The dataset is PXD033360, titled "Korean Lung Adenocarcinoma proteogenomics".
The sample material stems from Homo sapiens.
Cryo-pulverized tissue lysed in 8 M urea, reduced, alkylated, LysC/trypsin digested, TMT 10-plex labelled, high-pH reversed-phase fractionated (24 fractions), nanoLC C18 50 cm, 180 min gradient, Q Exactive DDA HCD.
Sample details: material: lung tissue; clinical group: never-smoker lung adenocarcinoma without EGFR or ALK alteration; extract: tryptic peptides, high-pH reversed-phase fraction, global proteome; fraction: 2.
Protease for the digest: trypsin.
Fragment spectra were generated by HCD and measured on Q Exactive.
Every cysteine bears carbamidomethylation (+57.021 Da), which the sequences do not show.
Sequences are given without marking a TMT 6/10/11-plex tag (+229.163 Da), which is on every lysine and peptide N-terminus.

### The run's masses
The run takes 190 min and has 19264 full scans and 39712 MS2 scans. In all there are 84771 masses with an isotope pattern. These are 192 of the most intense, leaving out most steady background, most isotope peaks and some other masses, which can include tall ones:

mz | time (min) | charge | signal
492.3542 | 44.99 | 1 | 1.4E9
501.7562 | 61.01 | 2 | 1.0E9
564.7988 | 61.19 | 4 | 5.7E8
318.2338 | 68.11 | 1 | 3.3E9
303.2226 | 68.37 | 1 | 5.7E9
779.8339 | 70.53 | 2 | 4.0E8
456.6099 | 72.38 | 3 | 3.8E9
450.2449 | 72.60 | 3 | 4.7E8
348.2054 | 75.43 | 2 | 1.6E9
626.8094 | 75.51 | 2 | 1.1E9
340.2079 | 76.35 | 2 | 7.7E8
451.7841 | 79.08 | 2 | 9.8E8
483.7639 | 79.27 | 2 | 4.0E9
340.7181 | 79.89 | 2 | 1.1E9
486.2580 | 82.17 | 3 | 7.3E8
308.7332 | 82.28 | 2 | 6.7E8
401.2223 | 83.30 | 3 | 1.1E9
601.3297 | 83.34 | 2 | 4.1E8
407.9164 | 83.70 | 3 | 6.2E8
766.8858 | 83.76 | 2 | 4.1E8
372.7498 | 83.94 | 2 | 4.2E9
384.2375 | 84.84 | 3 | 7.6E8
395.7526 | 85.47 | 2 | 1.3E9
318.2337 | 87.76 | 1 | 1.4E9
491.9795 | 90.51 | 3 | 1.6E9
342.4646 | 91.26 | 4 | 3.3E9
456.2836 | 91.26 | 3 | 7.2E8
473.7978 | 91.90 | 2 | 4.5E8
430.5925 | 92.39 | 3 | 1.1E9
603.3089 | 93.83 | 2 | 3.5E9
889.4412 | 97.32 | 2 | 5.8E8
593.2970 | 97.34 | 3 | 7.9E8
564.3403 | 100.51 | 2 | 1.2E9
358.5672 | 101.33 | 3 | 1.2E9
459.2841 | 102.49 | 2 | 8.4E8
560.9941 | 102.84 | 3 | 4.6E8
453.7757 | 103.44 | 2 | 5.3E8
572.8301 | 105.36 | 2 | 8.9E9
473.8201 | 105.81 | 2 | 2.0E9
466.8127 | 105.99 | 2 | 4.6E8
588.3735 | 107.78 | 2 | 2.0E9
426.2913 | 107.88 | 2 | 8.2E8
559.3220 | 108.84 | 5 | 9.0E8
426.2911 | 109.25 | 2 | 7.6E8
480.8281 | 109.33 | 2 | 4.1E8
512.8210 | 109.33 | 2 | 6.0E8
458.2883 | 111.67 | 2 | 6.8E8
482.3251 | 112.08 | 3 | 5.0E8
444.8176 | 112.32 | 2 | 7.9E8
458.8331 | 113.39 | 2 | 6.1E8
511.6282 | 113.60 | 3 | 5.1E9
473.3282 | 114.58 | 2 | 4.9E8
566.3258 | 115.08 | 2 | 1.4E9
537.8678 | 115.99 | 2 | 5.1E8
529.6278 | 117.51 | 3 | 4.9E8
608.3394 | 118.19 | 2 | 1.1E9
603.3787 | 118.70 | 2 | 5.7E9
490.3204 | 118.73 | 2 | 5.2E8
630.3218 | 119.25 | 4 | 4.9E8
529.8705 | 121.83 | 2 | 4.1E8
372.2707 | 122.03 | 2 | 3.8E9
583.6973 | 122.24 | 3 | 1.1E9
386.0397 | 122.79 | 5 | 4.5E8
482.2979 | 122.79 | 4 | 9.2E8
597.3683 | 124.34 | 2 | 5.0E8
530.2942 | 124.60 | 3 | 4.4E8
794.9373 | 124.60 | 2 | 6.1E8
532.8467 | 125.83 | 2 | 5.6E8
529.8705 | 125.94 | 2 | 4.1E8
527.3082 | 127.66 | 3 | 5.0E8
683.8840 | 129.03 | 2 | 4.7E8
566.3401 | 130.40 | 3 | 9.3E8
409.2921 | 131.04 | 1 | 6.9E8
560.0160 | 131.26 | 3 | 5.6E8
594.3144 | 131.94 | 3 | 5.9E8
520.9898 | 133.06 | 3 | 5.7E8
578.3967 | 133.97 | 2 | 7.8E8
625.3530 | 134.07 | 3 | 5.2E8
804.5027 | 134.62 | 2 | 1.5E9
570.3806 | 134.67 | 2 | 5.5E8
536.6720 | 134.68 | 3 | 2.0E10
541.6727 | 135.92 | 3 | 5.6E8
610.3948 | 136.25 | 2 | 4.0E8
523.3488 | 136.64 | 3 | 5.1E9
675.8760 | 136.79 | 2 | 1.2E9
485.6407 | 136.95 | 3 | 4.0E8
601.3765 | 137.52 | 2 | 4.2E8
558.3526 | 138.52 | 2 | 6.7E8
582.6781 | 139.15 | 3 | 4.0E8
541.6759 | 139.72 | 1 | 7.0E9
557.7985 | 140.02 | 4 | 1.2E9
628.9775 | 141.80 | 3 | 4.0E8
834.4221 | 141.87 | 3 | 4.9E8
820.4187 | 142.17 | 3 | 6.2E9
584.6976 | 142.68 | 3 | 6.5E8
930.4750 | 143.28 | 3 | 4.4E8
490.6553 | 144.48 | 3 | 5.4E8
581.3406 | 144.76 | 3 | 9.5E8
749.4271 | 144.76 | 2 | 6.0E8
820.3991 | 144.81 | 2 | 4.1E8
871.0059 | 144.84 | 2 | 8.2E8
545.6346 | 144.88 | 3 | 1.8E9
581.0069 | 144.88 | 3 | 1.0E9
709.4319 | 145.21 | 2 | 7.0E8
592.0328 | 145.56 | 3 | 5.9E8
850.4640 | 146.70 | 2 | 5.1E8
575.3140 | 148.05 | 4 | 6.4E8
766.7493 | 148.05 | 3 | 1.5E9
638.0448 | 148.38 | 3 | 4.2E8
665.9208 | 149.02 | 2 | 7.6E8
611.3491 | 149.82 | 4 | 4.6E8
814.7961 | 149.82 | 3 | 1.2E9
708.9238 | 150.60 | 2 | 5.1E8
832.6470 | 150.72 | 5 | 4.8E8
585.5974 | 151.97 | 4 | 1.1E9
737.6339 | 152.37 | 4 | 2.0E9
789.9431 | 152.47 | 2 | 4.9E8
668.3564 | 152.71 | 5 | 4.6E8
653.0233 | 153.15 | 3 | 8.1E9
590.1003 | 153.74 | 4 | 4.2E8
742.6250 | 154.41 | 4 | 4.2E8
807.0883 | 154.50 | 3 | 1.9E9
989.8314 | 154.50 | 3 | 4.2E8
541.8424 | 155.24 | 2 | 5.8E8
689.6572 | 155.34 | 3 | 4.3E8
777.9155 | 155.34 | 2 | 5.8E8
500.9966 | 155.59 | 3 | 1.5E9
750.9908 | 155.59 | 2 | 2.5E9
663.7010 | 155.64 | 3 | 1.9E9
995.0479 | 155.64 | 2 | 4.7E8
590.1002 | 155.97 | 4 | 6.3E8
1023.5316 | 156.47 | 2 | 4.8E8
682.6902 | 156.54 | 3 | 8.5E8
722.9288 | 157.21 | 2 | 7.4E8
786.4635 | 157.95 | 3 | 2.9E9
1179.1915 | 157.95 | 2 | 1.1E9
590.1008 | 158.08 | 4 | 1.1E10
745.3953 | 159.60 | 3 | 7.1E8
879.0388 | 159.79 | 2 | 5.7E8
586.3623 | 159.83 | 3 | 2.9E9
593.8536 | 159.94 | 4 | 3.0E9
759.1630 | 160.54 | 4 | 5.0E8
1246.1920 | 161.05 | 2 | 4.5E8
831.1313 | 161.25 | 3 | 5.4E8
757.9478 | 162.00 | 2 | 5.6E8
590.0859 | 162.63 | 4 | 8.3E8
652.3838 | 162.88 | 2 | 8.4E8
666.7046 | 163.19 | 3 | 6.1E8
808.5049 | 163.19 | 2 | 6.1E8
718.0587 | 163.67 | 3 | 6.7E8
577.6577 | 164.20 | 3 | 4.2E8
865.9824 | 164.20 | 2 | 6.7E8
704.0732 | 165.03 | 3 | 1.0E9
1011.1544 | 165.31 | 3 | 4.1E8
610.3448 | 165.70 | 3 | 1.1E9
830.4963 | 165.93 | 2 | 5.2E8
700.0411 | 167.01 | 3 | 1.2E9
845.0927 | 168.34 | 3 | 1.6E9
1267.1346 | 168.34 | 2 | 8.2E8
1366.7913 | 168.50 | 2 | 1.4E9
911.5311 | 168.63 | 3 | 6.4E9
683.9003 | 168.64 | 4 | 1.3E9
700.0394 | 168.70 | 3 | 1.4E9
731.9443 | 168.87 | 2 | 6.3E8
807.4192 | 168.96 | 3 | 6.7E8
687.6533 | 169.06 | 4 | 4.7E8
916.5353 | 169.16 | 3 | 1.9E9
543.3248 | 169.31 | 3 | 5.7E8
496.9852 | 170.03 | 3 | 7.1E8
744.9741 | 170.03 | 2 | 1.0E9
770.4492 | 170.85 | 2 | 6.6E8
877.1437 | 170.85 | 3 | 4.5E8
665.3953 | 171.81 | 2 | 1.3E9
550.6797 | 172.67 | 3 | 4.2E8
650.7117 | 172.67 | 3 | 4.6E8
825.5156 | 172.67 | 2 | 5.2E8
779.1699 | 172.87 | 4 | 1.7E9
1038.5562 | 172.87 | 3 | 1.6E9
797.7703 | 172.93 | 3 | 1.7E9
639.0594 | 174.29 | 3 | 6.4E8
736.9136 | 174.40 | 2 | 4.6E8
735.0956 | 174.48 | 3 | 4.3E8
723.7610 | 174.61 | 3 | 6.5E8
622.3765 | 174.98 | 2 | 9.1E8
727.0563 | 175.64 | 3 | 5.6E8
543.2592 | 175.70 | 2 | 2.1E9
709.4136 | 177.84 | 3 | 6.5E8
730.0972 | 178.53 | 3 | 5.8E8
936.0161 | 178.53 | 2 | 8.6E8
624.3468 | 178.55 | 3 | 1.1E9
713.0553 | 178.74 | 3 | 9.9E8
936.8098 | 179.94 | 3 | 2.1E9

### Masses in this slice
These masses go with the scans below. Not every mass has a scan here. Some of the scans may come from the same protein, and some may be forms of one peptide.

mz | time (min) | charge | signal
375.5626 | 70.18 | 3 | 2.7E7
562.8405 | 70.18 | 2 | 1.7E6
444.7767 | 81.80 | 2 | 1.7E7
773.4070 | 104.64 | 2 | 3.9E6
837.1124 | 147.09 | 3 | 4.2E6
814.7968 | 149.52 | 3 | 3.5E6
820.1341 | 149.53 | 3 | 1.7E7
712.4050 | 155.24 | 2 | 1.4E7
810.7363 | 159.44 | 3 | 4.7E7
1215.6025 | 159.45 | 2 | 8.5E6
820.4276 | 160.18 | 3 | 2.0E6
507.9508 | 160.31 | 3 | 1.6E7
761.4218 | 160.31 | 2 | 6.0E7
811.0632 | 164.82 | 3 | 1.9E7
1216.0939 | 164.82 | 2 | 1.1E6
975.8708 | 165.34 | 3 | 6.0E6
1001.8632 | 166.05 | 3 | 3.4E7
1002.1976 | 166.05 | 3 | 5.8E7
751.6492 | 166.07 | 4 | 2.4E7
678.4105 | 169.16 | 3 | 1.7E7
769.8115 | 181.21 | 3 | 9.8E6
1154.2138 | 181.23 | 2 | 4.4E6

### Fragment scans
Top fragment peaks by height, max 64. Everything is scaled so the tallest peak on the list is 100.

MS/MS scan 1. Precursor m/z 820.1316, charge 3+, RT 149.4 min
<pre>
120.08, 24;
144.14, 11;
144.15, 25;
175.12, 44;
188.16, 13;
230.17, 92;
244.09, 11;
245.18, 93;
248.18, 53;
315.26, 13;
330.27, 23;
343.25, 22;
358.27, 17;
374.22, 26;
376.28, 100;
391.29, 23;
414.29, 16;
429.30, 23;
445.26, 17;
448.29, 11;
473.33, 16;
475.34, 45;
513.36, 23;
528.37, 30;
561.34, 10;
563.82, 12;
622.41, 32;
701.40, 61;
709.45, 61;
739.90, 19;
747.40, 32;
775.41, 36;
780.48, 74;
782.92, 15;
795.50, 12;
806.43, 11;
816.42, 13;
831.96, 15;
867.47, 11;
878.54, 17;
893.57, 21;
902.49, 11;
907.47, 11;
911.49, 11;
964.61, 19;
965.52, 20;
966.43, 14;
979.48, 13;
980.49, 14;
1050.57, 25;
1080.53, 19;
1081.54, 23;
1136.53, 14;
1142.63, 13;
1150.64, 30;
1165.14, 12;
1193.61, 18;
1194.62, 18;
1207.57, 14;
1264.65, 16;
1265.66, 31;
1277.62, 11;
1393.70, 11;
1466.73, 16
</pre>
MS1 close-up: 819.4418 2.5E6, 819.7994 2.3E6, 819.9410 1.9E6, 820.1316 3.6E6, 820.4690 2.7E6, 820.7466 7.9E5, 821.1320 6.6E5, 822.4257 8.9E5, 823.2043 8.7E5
Annotated peaks: 376.28 y1, 475.34 y2, 622.41 y3, 709.45 y4, 780.48 y5, 893.57 y6, 964.61 y7, 343.25 b1, 414.29 b2, 513.36 b3, 358.27 y1-H2O, 878.54 b6-H2O, 315.26 a1, 120.08 immonium F, 230.17 tag ion
Peptide: IAVP[+15.9949]RNPEENEAIASFVK, probability 50%; alternatively IAVPRNP[+15.9949]EENEAIASFVK, probability 20%
The site of the modification is ambiguous.
Source protein: Pulmonary surfactant-associated protein A1 (SFTPA1, Q8IWL2) (or a close relative), if the peptide is right

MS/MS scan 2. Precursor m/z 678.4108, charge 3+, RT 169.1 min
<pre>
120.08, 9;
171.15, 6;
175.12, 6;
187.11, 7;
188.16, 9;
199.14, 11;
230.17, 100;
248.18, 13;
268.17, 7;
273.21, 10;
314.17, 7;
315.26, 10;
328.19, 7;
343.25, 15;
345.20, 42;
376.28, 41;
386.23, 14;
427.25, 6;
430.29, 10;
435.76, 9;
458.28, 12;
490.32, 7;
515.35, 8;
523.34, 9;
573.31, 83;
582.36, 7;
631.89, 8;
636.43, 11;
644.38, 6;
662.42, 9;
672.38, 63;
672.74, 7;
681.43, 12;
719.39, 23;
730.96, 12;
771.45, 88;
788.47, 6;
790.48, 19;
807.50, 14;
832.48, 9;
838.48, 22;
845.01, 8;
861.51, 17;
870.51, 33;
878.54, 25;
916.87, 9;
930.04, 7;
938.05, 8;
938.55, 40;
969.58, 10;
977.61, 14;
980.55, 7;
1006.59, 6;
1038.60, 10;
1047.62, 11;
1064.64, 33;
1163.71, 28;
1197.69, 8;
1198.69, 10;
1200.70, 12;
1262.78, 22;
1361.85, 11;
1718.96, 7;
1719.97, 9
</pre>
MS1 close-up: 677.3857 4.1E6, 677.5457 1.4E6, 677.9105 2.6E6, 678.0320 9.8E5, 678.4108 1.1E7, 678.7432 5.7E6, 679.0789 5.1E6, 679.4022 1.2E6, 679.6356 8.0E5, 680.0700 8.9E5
Annotated peaks: 376.28 y1, 807.50 y5, 878.54 y6, 977.61 y7, 1064.64 y8, 1163.71 y9, 582.36 y9^2, 1262.78 y10, 631.89 y10^2, 1361.85 y11, 681.43 y11^2, 730.96 y12^2, 788.47 y13^2, 845.01 y14^2, 345.20 b1, 458.28 b2, 573.31 b3, 672.38 b4, 771.45 b5, 870.51 b6, 969.58 b7, 515.35 y2-NH3, 662.42 y3-NH3, 790.48 y5-NH3, 861.51 y6-NH3, 1047.62 y8-NH3, 1038.60 b8-H2O, 430.29 a2, 644.38 a4, 672.74 precursor-NH3^3, 171.15 internal VV-CO, 187.11 internal VS, 199.14 internal VV, 314.17 internal DVV, 328.19 internal LDV, 427.25 internal LDVV, 120.08 immonium F, 230.17 tag ion
Peptide: DLDVVVVSVAGAFRK, probability 99%
Source protein: Atlastin-3 (ATL3, Q6DD88)

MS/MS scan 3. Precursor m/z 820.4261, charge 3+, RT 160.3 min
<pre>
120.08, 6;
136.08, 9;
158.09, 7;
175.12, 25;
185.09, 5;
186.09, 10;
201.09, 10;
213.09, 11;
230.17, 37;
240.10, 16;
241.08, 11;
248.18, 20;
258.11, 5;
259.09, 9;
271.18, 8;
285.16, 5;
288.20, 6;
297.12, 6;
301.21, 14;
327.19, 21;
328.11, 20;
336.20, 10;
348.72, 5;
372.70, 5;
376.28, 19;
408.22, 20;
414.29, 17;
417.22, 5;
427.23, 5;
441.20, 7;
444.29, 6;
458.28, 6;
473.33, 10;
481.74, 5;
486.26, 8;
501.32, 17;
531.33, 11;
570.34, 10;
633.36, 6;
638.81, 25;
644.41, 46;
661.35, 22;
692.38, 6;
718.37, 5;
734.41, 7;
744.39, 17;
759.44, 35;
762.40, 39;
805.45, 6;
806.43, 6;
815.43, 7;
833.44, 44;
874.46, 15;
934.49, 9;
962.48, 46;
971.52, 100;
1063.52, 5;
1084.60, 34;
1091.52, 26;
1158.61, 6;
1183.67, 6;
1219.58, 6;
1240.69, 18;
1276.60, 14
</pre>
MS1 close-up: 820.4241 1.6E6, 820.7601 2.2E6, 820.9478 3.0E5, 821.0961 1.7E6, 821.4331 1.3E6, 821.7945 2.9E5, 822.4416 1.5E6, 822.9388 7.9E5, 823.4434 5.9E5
Annotated peaks: 175.12 y1, 288.20 y2, 444.29 y4, 531.33 y5, 644.41 y6, 759.44 y7, 874.46 y8, 971.52 y9, 486.26 y9^2, 1084.60 y10, 1183.67 y11, 1240.69 y12, 301.21 b1, 414.29 b2, 501.32 b3, 661.35 b4, 762.40 b5, 833.44 b6, 962.48 b7, 1091.52 b8, 1219.58 b9, 1276.60 b10, 158.09 y1-NH3, 271.18 y2-NH3, 744.39 b5-H2O, 815.43 b6-H2O, 473.33 a3, 633.36 a4, 734.41 a5, 805.45 a6, 934.49 a7, 1063.52 a8, 185.09 internal PD-CO, 186.09 internal QG, 201.09 internal AE, 213.09 internal PD, 240.10 internal EQ-H2O, 241.08 internal EE-H2O, 258.11 internal EQ, 259.09 internal EE, 285.16 internal QGV, 328.11 internal PDD, 441.20 internal LPDD, 230.17 tag ion
Peptide: ALSCTAEEQGVLPDDLSGVIR, probability 99%
Source protein: Guanine nucleotide-binding protein G(i) subunit alpha-2 (GNAI2, P04899)

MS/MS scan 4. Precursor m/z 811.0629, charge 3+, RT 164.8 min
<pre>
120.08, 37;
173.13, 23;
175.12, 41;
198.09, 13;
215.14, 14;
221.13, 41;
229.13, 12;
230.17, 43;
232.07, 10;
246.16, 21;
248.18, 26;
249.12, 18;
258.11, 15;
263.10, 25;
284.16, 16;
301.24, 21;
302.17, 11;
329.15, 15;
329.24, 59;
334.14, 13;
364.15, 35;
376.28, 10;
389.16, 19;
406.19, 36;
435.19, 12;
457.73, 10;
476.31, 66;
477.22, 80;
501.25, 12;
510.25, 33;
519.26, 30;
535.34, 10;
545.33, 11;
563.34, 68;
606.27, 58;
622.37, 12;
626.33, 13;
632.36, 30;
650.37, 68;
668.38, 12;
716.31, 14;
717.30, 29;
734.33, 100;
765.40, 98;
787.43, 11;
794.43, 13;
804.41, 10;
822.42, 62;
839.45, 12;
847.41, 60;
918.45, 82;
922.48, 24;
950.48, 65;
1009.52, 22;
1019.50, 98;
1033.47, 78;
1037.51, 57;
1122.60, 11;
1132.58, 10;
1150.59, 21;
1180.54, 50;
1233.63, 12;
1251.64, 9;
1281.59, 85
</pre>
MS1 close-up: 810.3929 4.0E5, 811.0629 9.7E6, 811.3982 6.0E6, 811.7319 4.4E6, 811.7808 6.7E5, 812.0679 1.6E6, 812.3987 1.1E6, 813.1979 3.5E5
Annotated peaks: 175.12 y1, 246.16 y2, 406.19 y3, 477.22 y4, 606.27 y5, 734.33 y6, 847.41 y7, 918.45 y8, 1033.47 y9, 1180.54 y10, 1281.59 y11, 329.24 b1, 476.31 b2, 563.34 b3, 650.37 b4, 765.40 b5, 822.42 b6, 950.48 b7, 1037.51 b8, 1150.59 b9, 1251.64 b10, 229.13 y2-NH3, 389.16 y3-NH3, 716.31 y6-H2O, 717.30 y6-NH3, 545.33 b3-H2O, 632.36 b4-H2O, 804.41 b6-H2O, 1019.50 b8-H2O, 1132.58 b9-H2O, 1233.63 b10-H2O, 301.24 a1, 535.34 a3, 622.37 a4, 794.43 a6, 922.48 a7, 1009.52 a8, 1122.60 a9, 215.14 internal IT, 221.13 internal TF-CO, 232.07 internal AC, 249.12 internal TF, 258.11 internal QE, 263.10 internal FD, 284.16 internal SIT-H2O, 302.17 internal SIT, 329.15 internal QEA, 334.14 internal FDA, 364.15 internal TFD, 435.19 internal TFDA, 120.08 immonium F, 230.17 tag ion
Peptide: VFSSN[+0.9840]GQSITFDAIQEACAR, probability 99%
Source protein: Pulmonary surfactant-associated protein A1 (SFTPA1, Q8IWL2) (or a close relative)

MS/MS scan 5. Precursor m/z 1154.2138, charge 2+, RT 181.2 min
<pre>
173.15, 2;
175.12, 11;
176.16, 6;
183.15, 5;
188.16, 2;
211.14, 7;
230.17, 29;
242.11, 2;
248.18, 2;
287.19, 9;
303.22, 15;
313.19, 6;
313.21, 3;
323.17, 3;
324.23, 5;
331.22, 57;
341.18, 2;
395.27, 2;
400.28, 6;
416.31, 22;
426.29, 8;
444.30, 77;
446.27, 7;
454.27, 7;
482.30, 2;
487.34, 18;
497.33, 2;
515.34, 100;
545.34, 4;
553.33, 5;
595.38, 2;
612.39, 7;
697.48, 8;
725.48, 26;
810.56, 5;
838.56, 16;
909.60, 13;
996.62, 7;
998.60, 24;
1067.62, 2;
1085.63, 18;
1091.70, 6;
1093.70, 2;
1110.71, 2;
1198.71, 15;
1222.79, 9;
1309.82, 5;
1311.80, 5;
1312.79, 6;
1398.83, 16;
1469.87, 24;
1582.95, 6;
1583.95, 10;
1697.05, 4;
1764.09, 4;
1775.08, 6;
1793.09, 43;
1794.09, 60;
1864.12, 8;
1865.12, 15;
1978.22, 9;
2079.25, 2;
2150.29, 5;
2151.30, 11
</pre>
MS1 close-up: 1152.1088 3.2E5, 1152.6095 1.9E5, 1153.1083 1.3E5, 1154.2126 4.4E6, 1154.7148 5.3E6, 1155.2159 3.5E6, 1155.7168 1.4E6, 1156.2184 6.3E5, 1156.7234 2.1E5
Annotated peaks: 175.12 y1, 446.27 y4, 545.34 y5, 998.60 y10, 1085.63 y11, 1198.71 y12, 1311.80 y13, 1398.83 y14, 1469.87 y15, 1582.95 y16, 1793.09 y18, 1864.12 y19, 331.22 b1, 444.30 b2, 515.34 b3, 612.39 b4, 725.48 b5, 838.56 b6, 909.60 b7, 996.62 b8, 1222.79 b10, 1309.82 b11, 1067.62 y11-H2O, 1775.08 y18-H2O, 426.29 b2-H2O, 497.33 b3-H2O, 1091.70 b9-H2O, 303.22 a1, 416.31 a2, 487.34 a3, 697.48 a5, 810.56 a6, 183.15 internal PL-CO, 211.14 internal PL, 242.11 internal SPG, 324.23 internal PLL, 341.18 internal PGSV, 395.27 internal LAPL, 454.27 internal PGSVL, 482.30 internal PLLAS, 553.33 internal PGSVLV, 595.38 internal PLLASL, 230.17 tag ion, 1583.95 y16+i, 1794.09 y18+i, 1865.12 y19+i
Peptide: TLAPLLASLLSPGSVLVLSAR, probability 99%
Source protein: Sepiapterin reductase (SPR, P35270)

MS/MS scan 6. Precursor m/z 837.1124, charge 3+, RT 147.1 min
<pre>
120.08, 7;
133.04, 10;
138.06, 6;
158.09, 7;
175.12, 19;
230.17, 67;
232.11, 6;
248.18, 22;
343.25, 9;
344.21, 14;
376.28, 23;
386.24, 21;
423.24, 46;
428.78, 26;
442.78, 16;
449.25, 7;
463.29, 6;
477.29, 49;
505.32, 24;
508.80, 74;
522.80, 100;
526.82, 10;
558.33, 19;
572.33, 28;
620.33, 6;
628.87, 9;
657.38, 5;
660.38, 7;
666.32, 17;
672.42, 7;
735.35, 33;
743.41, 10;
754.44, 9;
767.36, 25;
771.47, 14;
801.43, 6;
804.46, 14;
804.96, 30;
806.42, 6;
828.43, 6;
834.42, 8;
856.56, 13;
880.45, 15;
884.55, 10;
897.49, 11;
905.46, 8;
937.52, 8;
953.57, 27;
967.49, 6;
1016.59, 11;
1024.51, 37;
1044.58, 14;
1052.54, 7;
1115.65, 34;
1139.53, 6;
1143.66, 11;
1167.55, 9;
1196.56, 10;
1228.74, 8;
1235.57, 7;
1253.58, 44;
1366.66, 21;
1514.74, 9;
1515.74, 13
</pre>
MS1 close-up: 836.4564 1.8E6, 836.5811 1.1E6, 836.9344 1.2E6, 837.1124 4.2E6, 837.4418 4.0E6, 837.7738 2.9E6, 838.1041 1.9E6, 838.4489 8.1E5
Annotated peaks: 175.12 y1, 423.24 y3, 666.32 y6, 767.36 y7, 880.45 y8, 967.49 y9, 1024.51 y10, 1139.53 y11, 1196.56 y12, 1253.58 y13, 1366.66 y14, 771.47 b5, 386.24 b5^2, 884.55 b6, 442.78 b6^2, 1044.58 b7, 522.80 b7^2, 1143.66 b8, 572.33 b8^2, 628.87 b9^2, 657.38 b10^2, 743.41 b12^2, 158.09 y1-NH3, 1235.57 y13-H2O, 754.44 b5-NH3, 806.42 b14-H2O^2, 856.56 a6, 1016.59 a7, 1115.65 a8, 120.08 immonium F, 133.04 immonium C(cam), 230.17 tag ion
Peptide: RGITNLCVIGGDGSLTGADTFR, probability 90%
Source protein: ATP-dependent 6-phosphofructokinase, muscle type (PFKM, P08237)

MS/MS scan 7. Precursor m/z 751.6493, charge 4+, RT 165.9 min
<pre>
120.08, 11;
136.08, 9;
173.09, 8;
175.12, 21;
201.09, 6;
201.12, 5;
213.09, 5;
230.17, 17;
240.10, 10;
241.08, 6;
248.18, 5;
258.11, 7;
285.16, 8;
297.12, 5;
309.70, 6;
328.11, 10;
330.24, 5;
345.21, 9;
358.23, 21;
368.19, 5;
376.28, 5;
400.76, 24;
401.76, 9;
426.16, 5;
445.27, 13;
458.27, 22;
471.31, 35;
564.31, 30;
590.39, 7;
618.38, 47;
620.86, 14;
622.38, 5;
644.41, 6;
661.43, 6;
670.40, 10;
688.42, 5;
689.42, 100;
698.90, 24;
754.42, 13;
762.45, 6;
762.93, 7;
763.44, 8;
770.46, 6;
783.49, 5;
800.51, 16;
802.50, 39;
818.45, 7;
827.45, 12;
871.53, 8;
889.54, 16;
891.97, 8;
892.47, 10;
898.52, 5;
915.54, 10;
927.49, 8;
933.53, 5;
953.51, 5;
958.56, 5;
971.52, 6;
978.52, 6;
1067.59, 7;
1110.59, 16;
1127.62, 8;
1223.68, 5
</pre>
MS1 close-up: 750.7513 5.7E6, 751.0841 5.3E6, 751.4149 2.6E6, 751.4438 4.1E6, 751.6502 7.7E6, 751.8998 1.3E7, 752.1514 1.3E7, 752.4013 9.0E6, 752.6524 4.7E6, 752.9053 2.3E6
Annotated peaks: 175.12 y1, 800.51 y7, 400.76 y7^2, 915.54 y8, 458.27 y8^2, 1127.62 y10, 564.31 y10^2, 620.86 y11^2, 670.40 y12^2, 698.90 y13^2, 762.93 y14^2, 827.45 y15^2, 891.97 y16^2, 927.49 y17^2, 358.23 b1, 471.31 b2, 618.38 b3, 689.42 b4, 802.50 b5, 889.54 b6, 783.49 y7-NH3, 898.52 y8-NH3, 1110.59 y10-NH3, 1223.68 y11-NH3, 754.42 y14-NH3^2, 818.45 y15-H2O^2, 871.53 b6-H2O, 330.24 a1, 590.39 a3, 661.43 a4, 173.09 internal TA, 201.09 internal AE, 201.12 internal LS, 213.09 internal PD, 240.10 internal EQ-H2O, 258.11 internal EQ, 285.16 internal QGV, 328.11 internal PDD, 120.08 immonium F, 230.17 tag ion, 763.44 y14^2+i, 892.47 y16^2+i
Peptide: QLFALSCTAEEQGVLPDDLSGVIRR, probability 99%
Source protein: Guanine nucleotide-binding protein G(i) subunit alpha-2 (GNAI2, P04899)

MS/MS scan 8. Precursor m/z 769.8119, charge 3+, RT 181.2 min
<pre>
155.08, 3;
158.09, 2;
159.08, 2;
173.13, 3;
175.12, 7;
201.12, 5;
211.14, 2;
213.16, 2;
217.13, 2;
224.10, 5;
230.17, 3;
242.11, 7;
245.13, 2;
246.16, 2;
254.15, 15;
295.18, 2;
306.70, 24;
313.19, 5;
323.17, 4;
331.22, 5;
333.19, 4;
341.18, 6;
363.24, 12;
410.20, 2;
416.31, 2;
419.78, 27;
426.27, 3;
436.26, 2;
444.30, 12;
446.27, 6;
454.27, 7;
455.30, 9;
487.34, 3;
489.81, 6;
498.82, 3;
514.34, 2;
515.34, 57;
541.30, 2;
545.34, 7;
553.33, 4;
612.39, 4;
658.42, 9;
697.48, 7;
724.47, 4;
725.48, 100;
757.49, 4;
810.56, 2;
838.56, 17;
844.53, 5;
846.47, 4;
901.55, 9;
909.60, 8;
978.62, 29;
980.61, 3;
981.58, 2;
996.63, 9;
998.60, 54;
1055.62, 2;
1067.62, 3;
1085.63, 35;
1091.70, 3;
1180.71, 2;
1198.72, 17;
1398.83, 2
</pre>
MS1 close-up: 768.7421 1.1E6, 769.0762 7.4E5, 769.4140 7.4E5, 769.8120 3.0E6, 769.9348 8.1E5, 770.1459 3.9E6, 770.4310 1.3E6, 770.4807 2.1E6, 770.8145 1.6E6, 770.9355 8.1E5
The same neutral mass as scan 5, at another charge and at about the same time. Recurring here: that scan's b8, y1, y4, y5, y10, y11, y12 and y14.
Annotated peaks: 175.12 y1, 246.16 y2, 333.19 y3, 446.27 y4, 545.34 y5, 658.42 y6, 757.49 y7, 844.53 y8, 901.55 y9, 998.60 y10, 1085.63 y11, 1198.72 y12, 1398.83 y14, 331.22 b1, 444.30 b2, 515.34 b3, 612.39 b4, 725.48 b5, 838.56 b6, 909.60 b7, 996.63 b8, 158.09 y1-NH3, 981.58 y10-NH3, 1067.62 y11-H2O, 1180.71 y12-H2O, 978.62 b8-H2O, 1091.70 b9-H2O, 416.31 a2, 487.34 a3, 697.48 a5, 810.56 a6, 155.08 internal PG, 159.08 internal AS, 173.13 internal SL-CO, 201.12 internal SL, 211.14 internal PL, 213.16 internal VL, 224.10 internal SPG-H2O, 242.11 internal SPG, 341.18 internal PGSV, 454.27 internal PGSVL, 553.33 internal PGSVLV, 230.17 tag ion
Peptide: TLAPLLASLLSPGSVLVLSAR, probability 99%
Source protein: Sepiapterin reductase (SPR, P35270)

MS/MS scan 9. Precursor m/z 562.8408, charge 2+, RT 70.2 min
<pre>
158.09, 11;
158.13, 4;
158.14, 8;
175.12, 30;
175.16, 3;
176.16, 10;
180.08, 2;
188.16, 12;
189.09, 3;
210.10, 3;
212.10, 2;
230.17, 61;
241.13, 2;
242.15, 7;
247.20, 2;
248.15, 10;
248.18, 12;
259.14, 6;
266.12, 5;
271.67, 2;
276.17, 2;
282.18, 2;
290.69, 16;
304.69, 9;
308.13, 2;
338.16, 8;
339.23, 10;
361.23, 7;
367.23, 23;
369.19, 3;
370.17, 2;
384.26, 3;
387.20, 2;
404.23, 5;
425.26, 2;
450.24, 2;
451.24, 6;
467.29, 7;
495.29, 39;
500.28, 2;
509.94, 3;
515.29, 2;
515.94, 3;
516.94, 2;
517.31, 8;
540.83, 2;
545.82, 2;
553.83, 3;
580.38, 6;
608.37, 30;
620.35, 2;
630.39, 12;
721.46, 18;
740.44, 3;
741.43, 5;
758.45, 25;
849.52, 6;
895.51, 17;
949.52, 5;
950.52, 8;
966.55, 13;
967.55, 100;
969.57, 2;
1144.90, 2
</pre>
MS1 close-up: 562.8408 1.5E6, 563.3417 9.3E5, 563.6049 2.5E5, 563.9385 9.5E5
Annotated peaks: 175.12 y1, 276.17 y2, 404.23 y3, 517.31 y4, 630.39 y5, 758.45 y6, 367.23 b1, 495.29 b2, 608.37 b3, 721.46 b4, 361.23 b4^2, 849.52 b5, 425.26 b5^2, 158.09 y1-NH3, 259.14 y2-NH3, 387.20 y3-NH3, 500.28 y4-NH3, 740.44 y6-H2O, 741.43 y6-NH3, 339.23 a1, 467.29 a2, 580.38 a3, 553.83 precursor-H2O^2, 242.15 internal QI, 230.17 tag ion
Peptide: HQILQTR, probability 99%
Source protein: Pulmonary surfactant-associated protein A1 (SFTPA1, Q8IWL2) (or a close relative)

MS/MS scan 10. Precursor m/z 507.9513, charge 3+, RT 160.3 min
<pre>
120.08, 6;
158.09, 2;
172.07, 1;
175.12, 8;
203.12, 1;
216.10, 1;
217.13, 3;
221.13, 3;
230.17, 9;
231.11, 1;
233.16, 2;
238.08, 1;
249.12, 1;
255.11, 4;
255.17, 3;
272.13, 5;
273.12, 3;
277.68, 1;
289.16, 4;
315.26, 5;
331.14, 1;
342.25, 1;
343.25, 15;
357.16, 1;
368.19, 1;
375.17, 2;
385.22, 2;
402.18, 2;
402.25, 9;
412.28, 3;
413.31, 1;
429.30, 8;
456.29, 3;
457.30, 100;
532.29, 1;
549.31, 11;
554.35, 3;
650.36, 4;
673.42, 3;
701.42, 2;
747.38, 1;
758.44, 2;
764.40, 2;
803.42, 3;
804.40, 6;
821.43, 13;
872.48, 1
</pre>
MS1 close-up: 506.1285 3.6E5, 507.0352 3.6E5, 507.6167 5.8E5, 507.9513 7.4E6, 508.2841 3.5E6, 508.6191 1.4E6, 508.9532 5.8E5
Annotated peaks: 175.12 y1, 289.16 y2, 402.25 y3, 549.31 y4, 650.36 y5, 764.40 y6, 821.43 y7, 343.25 b1, 457.30 b2, 554.35 b3, 701.42 b4, 758.44 b5, 872.48 b6, 158.09 y1-NH3, 272.13 y2-NH3, 385.22 y3-NH3, 532.29 y4-NH3, 747.38 y6-NH3, 803.42 y7-H2O, 804.40 y7-NH3, 315.26 a1, 429.30 a2, 673.42 a4, 172.07 internal GN, 216.10 internal NT, 221.13 internal TF-CO, 231.11 internal TF-H2O, 249.12 internal TF, 255.11 internal GNT-H2O, 273.12 internal GNT, 120.08 immonium F, 230.17 tag ion
Peptide: LNPFGNTFLNR, probability 99%
Source protein: EH domain-containing protein 2 (EHD2, Q9NZN4)

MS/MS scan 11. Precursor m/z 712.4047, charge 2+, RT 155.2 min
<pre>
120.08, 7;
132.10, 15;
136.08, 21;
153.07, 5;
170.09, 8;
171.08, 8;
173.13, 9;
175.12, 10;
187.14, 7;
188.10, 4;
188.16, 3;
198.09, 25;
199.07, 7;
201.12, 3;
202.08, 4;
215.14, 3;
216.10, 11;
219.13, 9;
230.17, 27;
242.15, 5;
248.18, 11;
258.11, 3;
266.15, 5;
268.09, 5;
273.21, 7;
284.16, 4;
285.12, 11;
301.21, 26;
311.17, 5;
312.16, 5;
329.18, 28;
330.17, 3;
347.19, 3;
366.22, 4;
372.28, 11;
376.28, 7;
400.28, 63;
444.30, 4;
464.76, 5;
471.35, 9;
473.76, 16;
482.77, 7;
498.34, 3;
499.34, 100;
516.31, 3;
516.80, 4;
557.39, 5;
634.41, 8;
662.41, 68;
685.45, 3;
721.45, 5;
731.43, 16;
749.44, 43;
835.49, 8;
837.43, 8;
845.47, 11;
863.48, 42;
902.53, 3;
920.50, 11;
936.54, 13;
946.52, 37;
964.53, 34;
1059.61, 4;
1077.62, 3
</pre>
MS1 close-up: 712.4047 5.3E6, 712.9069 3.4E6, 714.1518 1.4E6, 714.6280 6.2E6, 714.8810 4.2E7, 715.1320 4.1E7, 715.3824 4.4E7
Annotated peaks: 132.10 y1, 219.13 y2, 347.19 y3, 301.21 b1, 400.28 b2, 499.34 b3, 662.41 b4, 749.44 b5, 863.48 b6, 964.53 b7, 1077.62 b8, 201.12 y2-H2O, 329.18 y3-H2O, 330.17 y3-NH3, 731.43 b5-H2O, 845.47 b6-H2O, 946.52 b7-H2O, 1059.61 b8-H2O, 273.21 a1, 372.28 a2, 471.35 a3, 634.41 a4, 721.45 a5, 835.49 a6, 936.54 a7, 187.14 internal TI-CO, 188.10 internal NT-CO, 198.09 internal NT-H2O, 202.08 internal SN, 215.14 internal TI, 216.10 internal NT, 242.15 internal IQ, 136.08 immonium Y, 230.17 tag ion
Peptide: AVVYSNTIQSI, probability 99%
Source protein: Guanine nucleotide-binding protein G(i) subunit alpha-2 (GNAI2, P04899) (or a close relative)

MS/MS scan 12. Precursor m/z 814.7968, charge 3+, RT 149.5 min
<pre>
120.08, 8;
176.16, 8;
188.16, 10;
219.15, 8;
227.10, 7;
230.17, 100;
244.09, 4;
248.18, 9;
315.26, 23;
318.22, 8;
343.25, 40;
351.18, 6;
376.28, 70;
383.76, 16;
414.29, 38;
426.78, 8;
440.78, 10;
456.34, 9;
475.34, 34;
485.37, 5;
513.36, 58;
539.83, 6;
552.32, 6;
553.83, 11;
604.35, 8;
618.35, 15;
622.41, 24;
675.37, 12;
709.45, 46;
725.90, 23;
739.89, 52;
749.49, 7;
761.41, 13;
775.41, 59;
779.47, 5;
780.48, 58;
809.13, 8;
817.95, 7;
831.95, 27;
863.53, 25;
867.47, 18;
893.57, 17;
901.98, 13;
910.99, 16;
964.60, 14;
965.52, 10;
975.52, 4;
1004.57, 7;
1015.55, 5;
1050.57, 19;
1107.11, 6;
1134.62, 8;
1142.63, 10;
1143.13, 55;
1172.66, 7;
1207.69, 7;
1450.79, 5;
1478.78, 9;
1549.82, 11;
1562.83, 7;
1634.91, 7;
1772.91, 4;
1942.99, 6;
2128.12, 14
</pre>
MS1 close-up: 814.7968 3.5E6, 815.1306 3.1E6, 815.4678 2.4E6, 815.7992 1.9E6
Annotated peaks: 376.28 y1, 475.34 y2, 622.41 y3, 709.45 y4, 780.48 y5, 893.57 y6, 964.60 y7, 1207.69 y9, 604.35 y9^2, 1562.83 y12, 965.52 y15^2, 1050.57 y17^2, 343.25 b1, 414.29 b2, 513.36 b3, 383.76 b5^2, 440.78 b6^2, 553.83 b8^2, 618.35 b9^2, 675.37 b10^2, 1478.78 b11, 739.89 b11^2, 1549.82 b12, 775.41 b12^2, 831.95 b13^2, 867.47 b14^2, 910.99 b15^2, 749.49 b5-NH3, 863.53 b6-NH3, 901.98 b15-H2O^2, 975.52 b16-H2O^2, 315.26 a1, 485.37 a3, 1450.79 a11, 809.13 precursor-NH3^3, 227.10 internal PE, 244.09 internal EN, 120.08 immonium F, 230.17 tag ion
Peptide: IAVPRNPEENEAIASFVK, probability 99%
Source protein: Pulmonary surfactant-associated protein A1 (SFTPA1, Q8IWL2) (or a close relative)

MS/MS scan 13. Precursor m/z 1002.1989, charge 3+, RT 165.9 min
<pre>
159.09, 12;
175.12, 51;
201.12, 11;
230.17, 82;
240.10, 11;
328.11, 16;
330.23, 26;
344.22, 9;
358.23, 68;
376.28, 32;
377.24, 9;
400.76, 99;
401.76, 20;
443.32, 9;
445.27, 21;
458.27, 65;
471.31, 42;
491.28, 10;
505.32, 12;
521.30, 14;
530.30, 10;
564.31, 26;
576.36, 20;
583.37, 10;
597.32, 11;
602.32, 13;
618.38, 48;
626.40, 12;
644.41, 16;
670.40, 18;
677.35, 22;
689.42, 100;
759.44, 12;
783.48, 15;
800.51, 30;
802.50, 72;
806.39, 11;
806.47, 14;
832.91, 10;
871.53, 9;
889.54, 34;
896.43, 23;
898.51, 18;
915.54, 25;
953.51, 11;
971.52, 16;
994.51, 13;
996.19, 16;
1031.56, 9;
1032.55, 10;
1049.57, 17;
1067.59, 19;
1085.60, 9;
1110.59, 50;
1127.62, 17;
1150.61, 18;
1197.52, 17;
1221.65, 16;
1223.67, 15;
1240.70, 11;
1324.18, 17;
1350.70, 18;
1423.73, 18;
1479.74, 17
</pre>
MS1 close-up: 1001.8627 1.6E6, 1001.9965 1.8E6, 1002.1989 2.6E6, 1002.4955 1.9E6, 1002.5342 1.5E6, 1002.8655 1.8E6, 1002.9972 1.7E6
Annotated peaks: 175.12 y1, 344.22 y6^2, 800.51 y7, 400.76 y7^2, 915.54 y8, 458.27 y8^2, 1127.62 y10, 564.31 y10^2, 1240.70 y11, 358.23 b1, 471.31 b2, 618.38 b3, 689.42 b4, 802.50 b5, 889.54 b6, 1049.57 b7, 1150.61 b8, 1221.65 b9, 1350.70 b10, 1479.74 b11, 583.37 y5-NH3, 783.48 y7-NH3, 898.51 y8-NH3, 1110.59 y10-NH3, 1223.67 y11-NH3, 871.53 b6-H2O, 1031.56 b7-H2O, 330.23 a1, 443.32 a2, 996.19 precursor-NH3^3, 201.12 internal LS, 328.11 internal PDD, 230.17 tag ion
Peptide: QLFALSCTAEEQGVLPDDLSGVIRR selected as M+1, probability 99%
Source protein: Guanine nucleotide-binding protein G(i) subunit alpha-2 (GNAI2, P04899)

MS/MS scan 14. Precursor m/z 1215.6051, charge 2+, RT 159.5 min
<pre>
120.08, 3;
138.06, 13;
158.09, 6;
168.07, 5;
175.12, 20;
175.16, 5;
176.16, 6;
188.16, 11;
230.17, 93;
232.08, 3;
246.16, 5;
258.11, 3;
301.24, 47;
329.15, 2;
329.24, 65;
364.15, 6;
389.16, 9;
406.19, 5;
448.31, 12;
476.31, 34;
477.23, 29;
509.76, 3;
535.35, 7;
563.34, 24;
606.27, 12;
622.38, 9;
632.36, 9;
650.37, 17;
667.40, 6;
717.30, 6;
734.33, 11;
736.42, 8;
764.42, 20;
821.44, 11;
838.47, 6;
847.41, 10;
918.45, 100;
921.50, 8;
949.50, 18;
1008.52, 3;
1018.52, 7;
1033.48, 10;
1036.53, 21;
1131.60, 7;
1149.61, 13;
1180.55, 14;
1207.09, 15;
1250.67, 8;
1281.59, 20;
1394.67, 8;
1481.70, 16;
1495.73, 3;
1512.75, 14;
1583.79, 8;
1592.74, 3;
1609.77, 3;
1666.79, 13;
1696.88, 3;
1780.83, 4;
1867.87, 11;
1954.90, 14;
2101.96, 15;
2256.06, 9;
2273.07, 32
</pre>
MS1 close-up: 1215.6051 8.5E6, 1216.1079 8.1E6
Relative to scan 4, this peptide measures about 0.97 Da lighter. The peaks in common include that scan's y4, y5, y6, y7, y8, y9, y10 and y11. Moved by the same mass: scan 4's b5 to 764.42, b6 to 821.44, b7 to 949.50, b8 to 1036.53, b9 to 1149.61.
Annotated peaks: 175.12 y1, 246.16 y2, 406.19 y3, 477.23 y4, 606.27 y5, 734.33 y6, 847.41 y7, 918.45 y8, 1033.48 y9, 1180.55 y10, 1281.59 y11, 1394.67 y12, 1481.70 y13, 1609.77 y14, 1666.79 y15, 1780.83 y16, 1867.87 y17, 1954.90 y18, 2101.96 y19, 329.24 b1, 476.31 b2, 563.34 b3, 650.37 b4, 764.42 b5, 821.44 b6, 949.50 b7, 1036.53 b8, 1149.61 b9, 1250.67 b10, 1512.75 b12, 1583.79 b13, 1696.88 b14, 158.09 y1-NH3, 389.16 y3-NH3, 717.30 y6-NH3, 1592.74 y14-NH3, 632.36 b4-H2O, 1018.52 b8-H2O, 1131.60 b9-H2O, 1495.73 b12-NH3, 301.24 a1, 448.31 a2, 535.35 a3, 622.38 a4, 736.42 a5, 921.50 a7, 1207.09 precursor-NH3^2, 232.08 internal AC, 258.11 internal QE, 329.15 internal QEA, 364.15 internal TFD, 120.08 immonium F, 230.17 tag ion
Peptide: VFSSNGQSITFDAIQEACAR, probability 99%
Source protein: Pulmonary surfactant-associated protein A1 (SFTPA1, Q8IWL2) (or a close relative)

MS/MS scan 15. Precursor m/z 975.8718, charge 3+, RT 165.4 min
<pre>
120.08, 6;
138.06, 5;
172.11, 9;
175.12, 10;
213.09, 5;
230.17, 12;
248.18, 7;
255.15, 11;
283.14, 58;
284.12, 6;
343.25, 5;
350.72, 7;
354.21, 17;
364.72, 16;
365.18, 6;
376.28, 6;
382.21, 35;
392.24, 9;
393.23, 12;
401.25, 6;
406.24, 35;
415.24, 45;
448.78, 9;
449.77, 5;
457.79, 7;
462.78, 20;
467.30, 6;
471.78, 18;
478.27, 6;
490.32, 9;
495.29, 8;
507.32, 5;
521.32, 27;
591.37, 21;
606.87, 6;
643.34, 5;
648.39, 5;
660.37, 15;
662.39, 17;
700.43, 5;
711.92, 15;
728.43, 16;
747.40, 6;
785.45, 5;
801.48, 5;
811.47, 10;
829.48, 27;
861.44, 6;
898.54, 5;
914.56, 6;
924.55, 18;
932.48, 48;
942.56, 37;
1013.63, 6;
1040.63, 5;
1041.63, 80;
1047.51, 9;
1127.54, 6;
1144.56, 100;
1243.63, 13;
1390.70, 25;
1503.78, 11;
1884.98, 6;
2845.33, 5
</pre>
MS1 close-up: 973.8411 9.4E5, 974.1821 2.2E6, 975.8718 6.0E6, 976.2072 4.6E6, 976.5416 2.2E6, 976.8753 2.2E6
Annotated peaks: 175.12 y1, 660.37 y6, 747.40 y7, 861.44 y8, 932.48 y9, 1047.51 y10, 1144.56 y11, 1243.63 y12, 1390.70 y13, 1503.78 y14, 1884.98 y18, 343.25 b1, 490.32 b2, 591.37 b3, 728.43 b4, 364.72 b4^2, 829.48 b5, 415.24 b5^2, 942.56 b6, 471.78 b6^2, 1041.63 b7, 521.32 b7^2, 662.39 b10^2, 711.92 b11^2, 643.34 y6-NH3, 1127.54 y11-NH3, 811.47 b5-H2O, 406.24 b5-H2O^2, 924.55 b6-H2O, 462.78 b6-H2O^2, 700.43 a4, 801.48 a5, 914.56 a6, 1013.63 a7, 213.09 internal PD, 283.14 internal PGQ, 284.12 internal PDA, 382.21 internal VPGQ, 495.29 internal PGQVL, 120.08 immonium F, 230.17 tag ion
Peptide: LFTHTIVPGQVLFVPDANSPSSTLR, probability 99%
Source protein: Nuclear receptor coactivator 7 (NCOA7, Q8NI08)

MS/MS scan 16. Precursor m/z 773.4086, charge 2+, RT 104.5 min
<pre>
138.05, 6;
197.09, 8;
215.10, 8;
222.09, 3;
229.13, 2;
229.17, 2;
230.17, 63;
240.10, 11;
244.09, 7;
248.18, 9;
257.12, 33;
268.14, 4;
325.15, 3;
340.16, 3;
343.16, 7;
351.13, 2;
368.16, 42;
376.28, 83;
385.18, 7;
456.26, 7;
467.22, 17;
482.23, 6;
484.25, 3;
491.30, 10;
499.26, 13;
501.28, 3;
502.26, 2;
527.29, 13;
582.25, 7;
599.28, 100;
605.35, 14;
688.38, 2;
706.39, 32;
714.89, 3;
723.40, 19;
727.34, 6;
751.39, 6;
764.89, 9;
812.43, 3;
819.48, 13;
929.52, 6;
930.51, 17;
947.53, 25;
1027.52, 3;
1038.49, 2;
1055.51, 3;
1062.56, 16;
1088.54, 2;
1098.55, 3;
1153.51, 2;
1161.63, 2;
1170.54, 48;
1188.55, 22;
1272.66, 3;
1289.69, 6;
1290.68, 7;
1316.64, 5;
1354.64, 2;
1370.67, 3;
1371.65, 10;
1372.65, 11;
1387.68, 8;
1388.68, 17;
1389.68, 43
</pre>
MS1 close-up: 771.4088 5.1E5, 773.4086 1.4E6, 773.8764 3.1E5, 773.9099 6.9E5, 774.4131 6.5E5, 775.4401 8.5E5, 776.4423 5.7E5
Annotated peaks: -
Peptide: unassigned

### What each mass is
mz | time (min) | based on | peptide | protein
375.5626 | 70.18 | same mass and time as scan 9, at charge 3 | HQILQTR | SFTPA1 (or a close relative)
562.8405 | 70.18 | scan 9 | HQILQTR | SFTPA1 (or a close relative)
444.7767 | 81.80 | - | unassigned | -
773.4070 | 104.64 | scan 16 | unassigned | -
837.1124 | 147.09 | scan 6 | RGITNLCVIGGDGSLTGADTFR | PFKM
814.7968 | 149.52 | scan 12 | IAVPRNPEENEAIASFVK | SFTPA1 (or a close relative)
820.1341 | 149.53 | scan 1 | IAVP[+15.9949]RNPEENEAIASFVK (only a guess) | SFTPA1 (or a close relative), if the peptide is right
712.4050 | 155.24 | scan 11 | AVVYSNTIQSI | GNAI2 (or a close relative)
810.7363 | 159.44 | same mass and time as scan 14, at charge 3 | VFSSNGQSITFDAIQEACAR | SFTPA1 (or a close relative)
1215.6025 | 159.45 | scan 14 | VFSSNGQSITFDAIQEACAR | SFTPA1 (or a close relative)
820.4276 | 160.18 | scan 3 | ALSCTAEEQGVLPDDLSGVIR | GNAI2
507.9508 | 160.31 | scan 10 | LNPFGNTFLNR | EHD2
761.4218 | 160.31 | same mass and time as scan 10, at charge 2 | LNPFGNTFLNR | EHD2
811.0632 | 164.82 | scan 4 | VFSSN[+0.9840]GQSITFDAIQEACAR | SFTPA1 (or a close relative)
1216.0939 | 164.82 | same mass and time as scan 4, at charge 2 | VFSSN[+0.9840]GQSITFDAIQEACAR | SFTPA1 (or a close relative)
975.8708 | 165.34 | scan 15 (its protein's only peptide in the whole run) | LFTHTIVPGQVLFVPDANSPSSTLR | NCOA7 (rests on one peptide)
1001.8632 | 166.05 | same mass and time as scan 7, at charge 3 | QLFALSCTAEEQGVLPDDLSGVIRR | GNAI2
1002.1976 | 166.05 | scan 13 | QLFALSCTAEEQGVLPDDLSGVIRR selected as M+1 | GNAI2
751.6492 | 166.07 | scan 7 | QLFALSCTAEEQGVLPDDLSGVIRR | GNAI2
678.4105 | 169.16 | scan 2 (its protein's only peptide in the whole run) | DLDVVVVSVAGAFRK | ATL3 (rests on one peptide)
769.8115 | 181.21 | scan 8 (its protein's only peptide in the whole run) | TLAPLLASLLSPGSVLVLSAR | SPR (rests on one peptide)
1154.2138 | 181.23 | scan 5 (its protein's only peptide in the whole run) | TLAPLLASLLSPGSVLVLSAR | SPR (rests on one peptide)

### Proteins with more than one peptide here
- Scans 3, 7, 11 and 13: 3 peptides of Guanine nucleotide-binding protein G(i) subunit alpha-2 (GNAI2, P04899). These scans cover residues 71-81 and 106-130 of its 355 residues. 1 of the peptides could also come from a close relative.
- Scans 4, 9, 12 and 14: 3 peptides of Pulmonary surfactant-associated protein A1 (SFTPA1, Q8IWL2). These scans cover residues 116-122, 138-157 and 162-179 of its 248 residues. Each could also come from a close relative. Scan 1 may belong here too.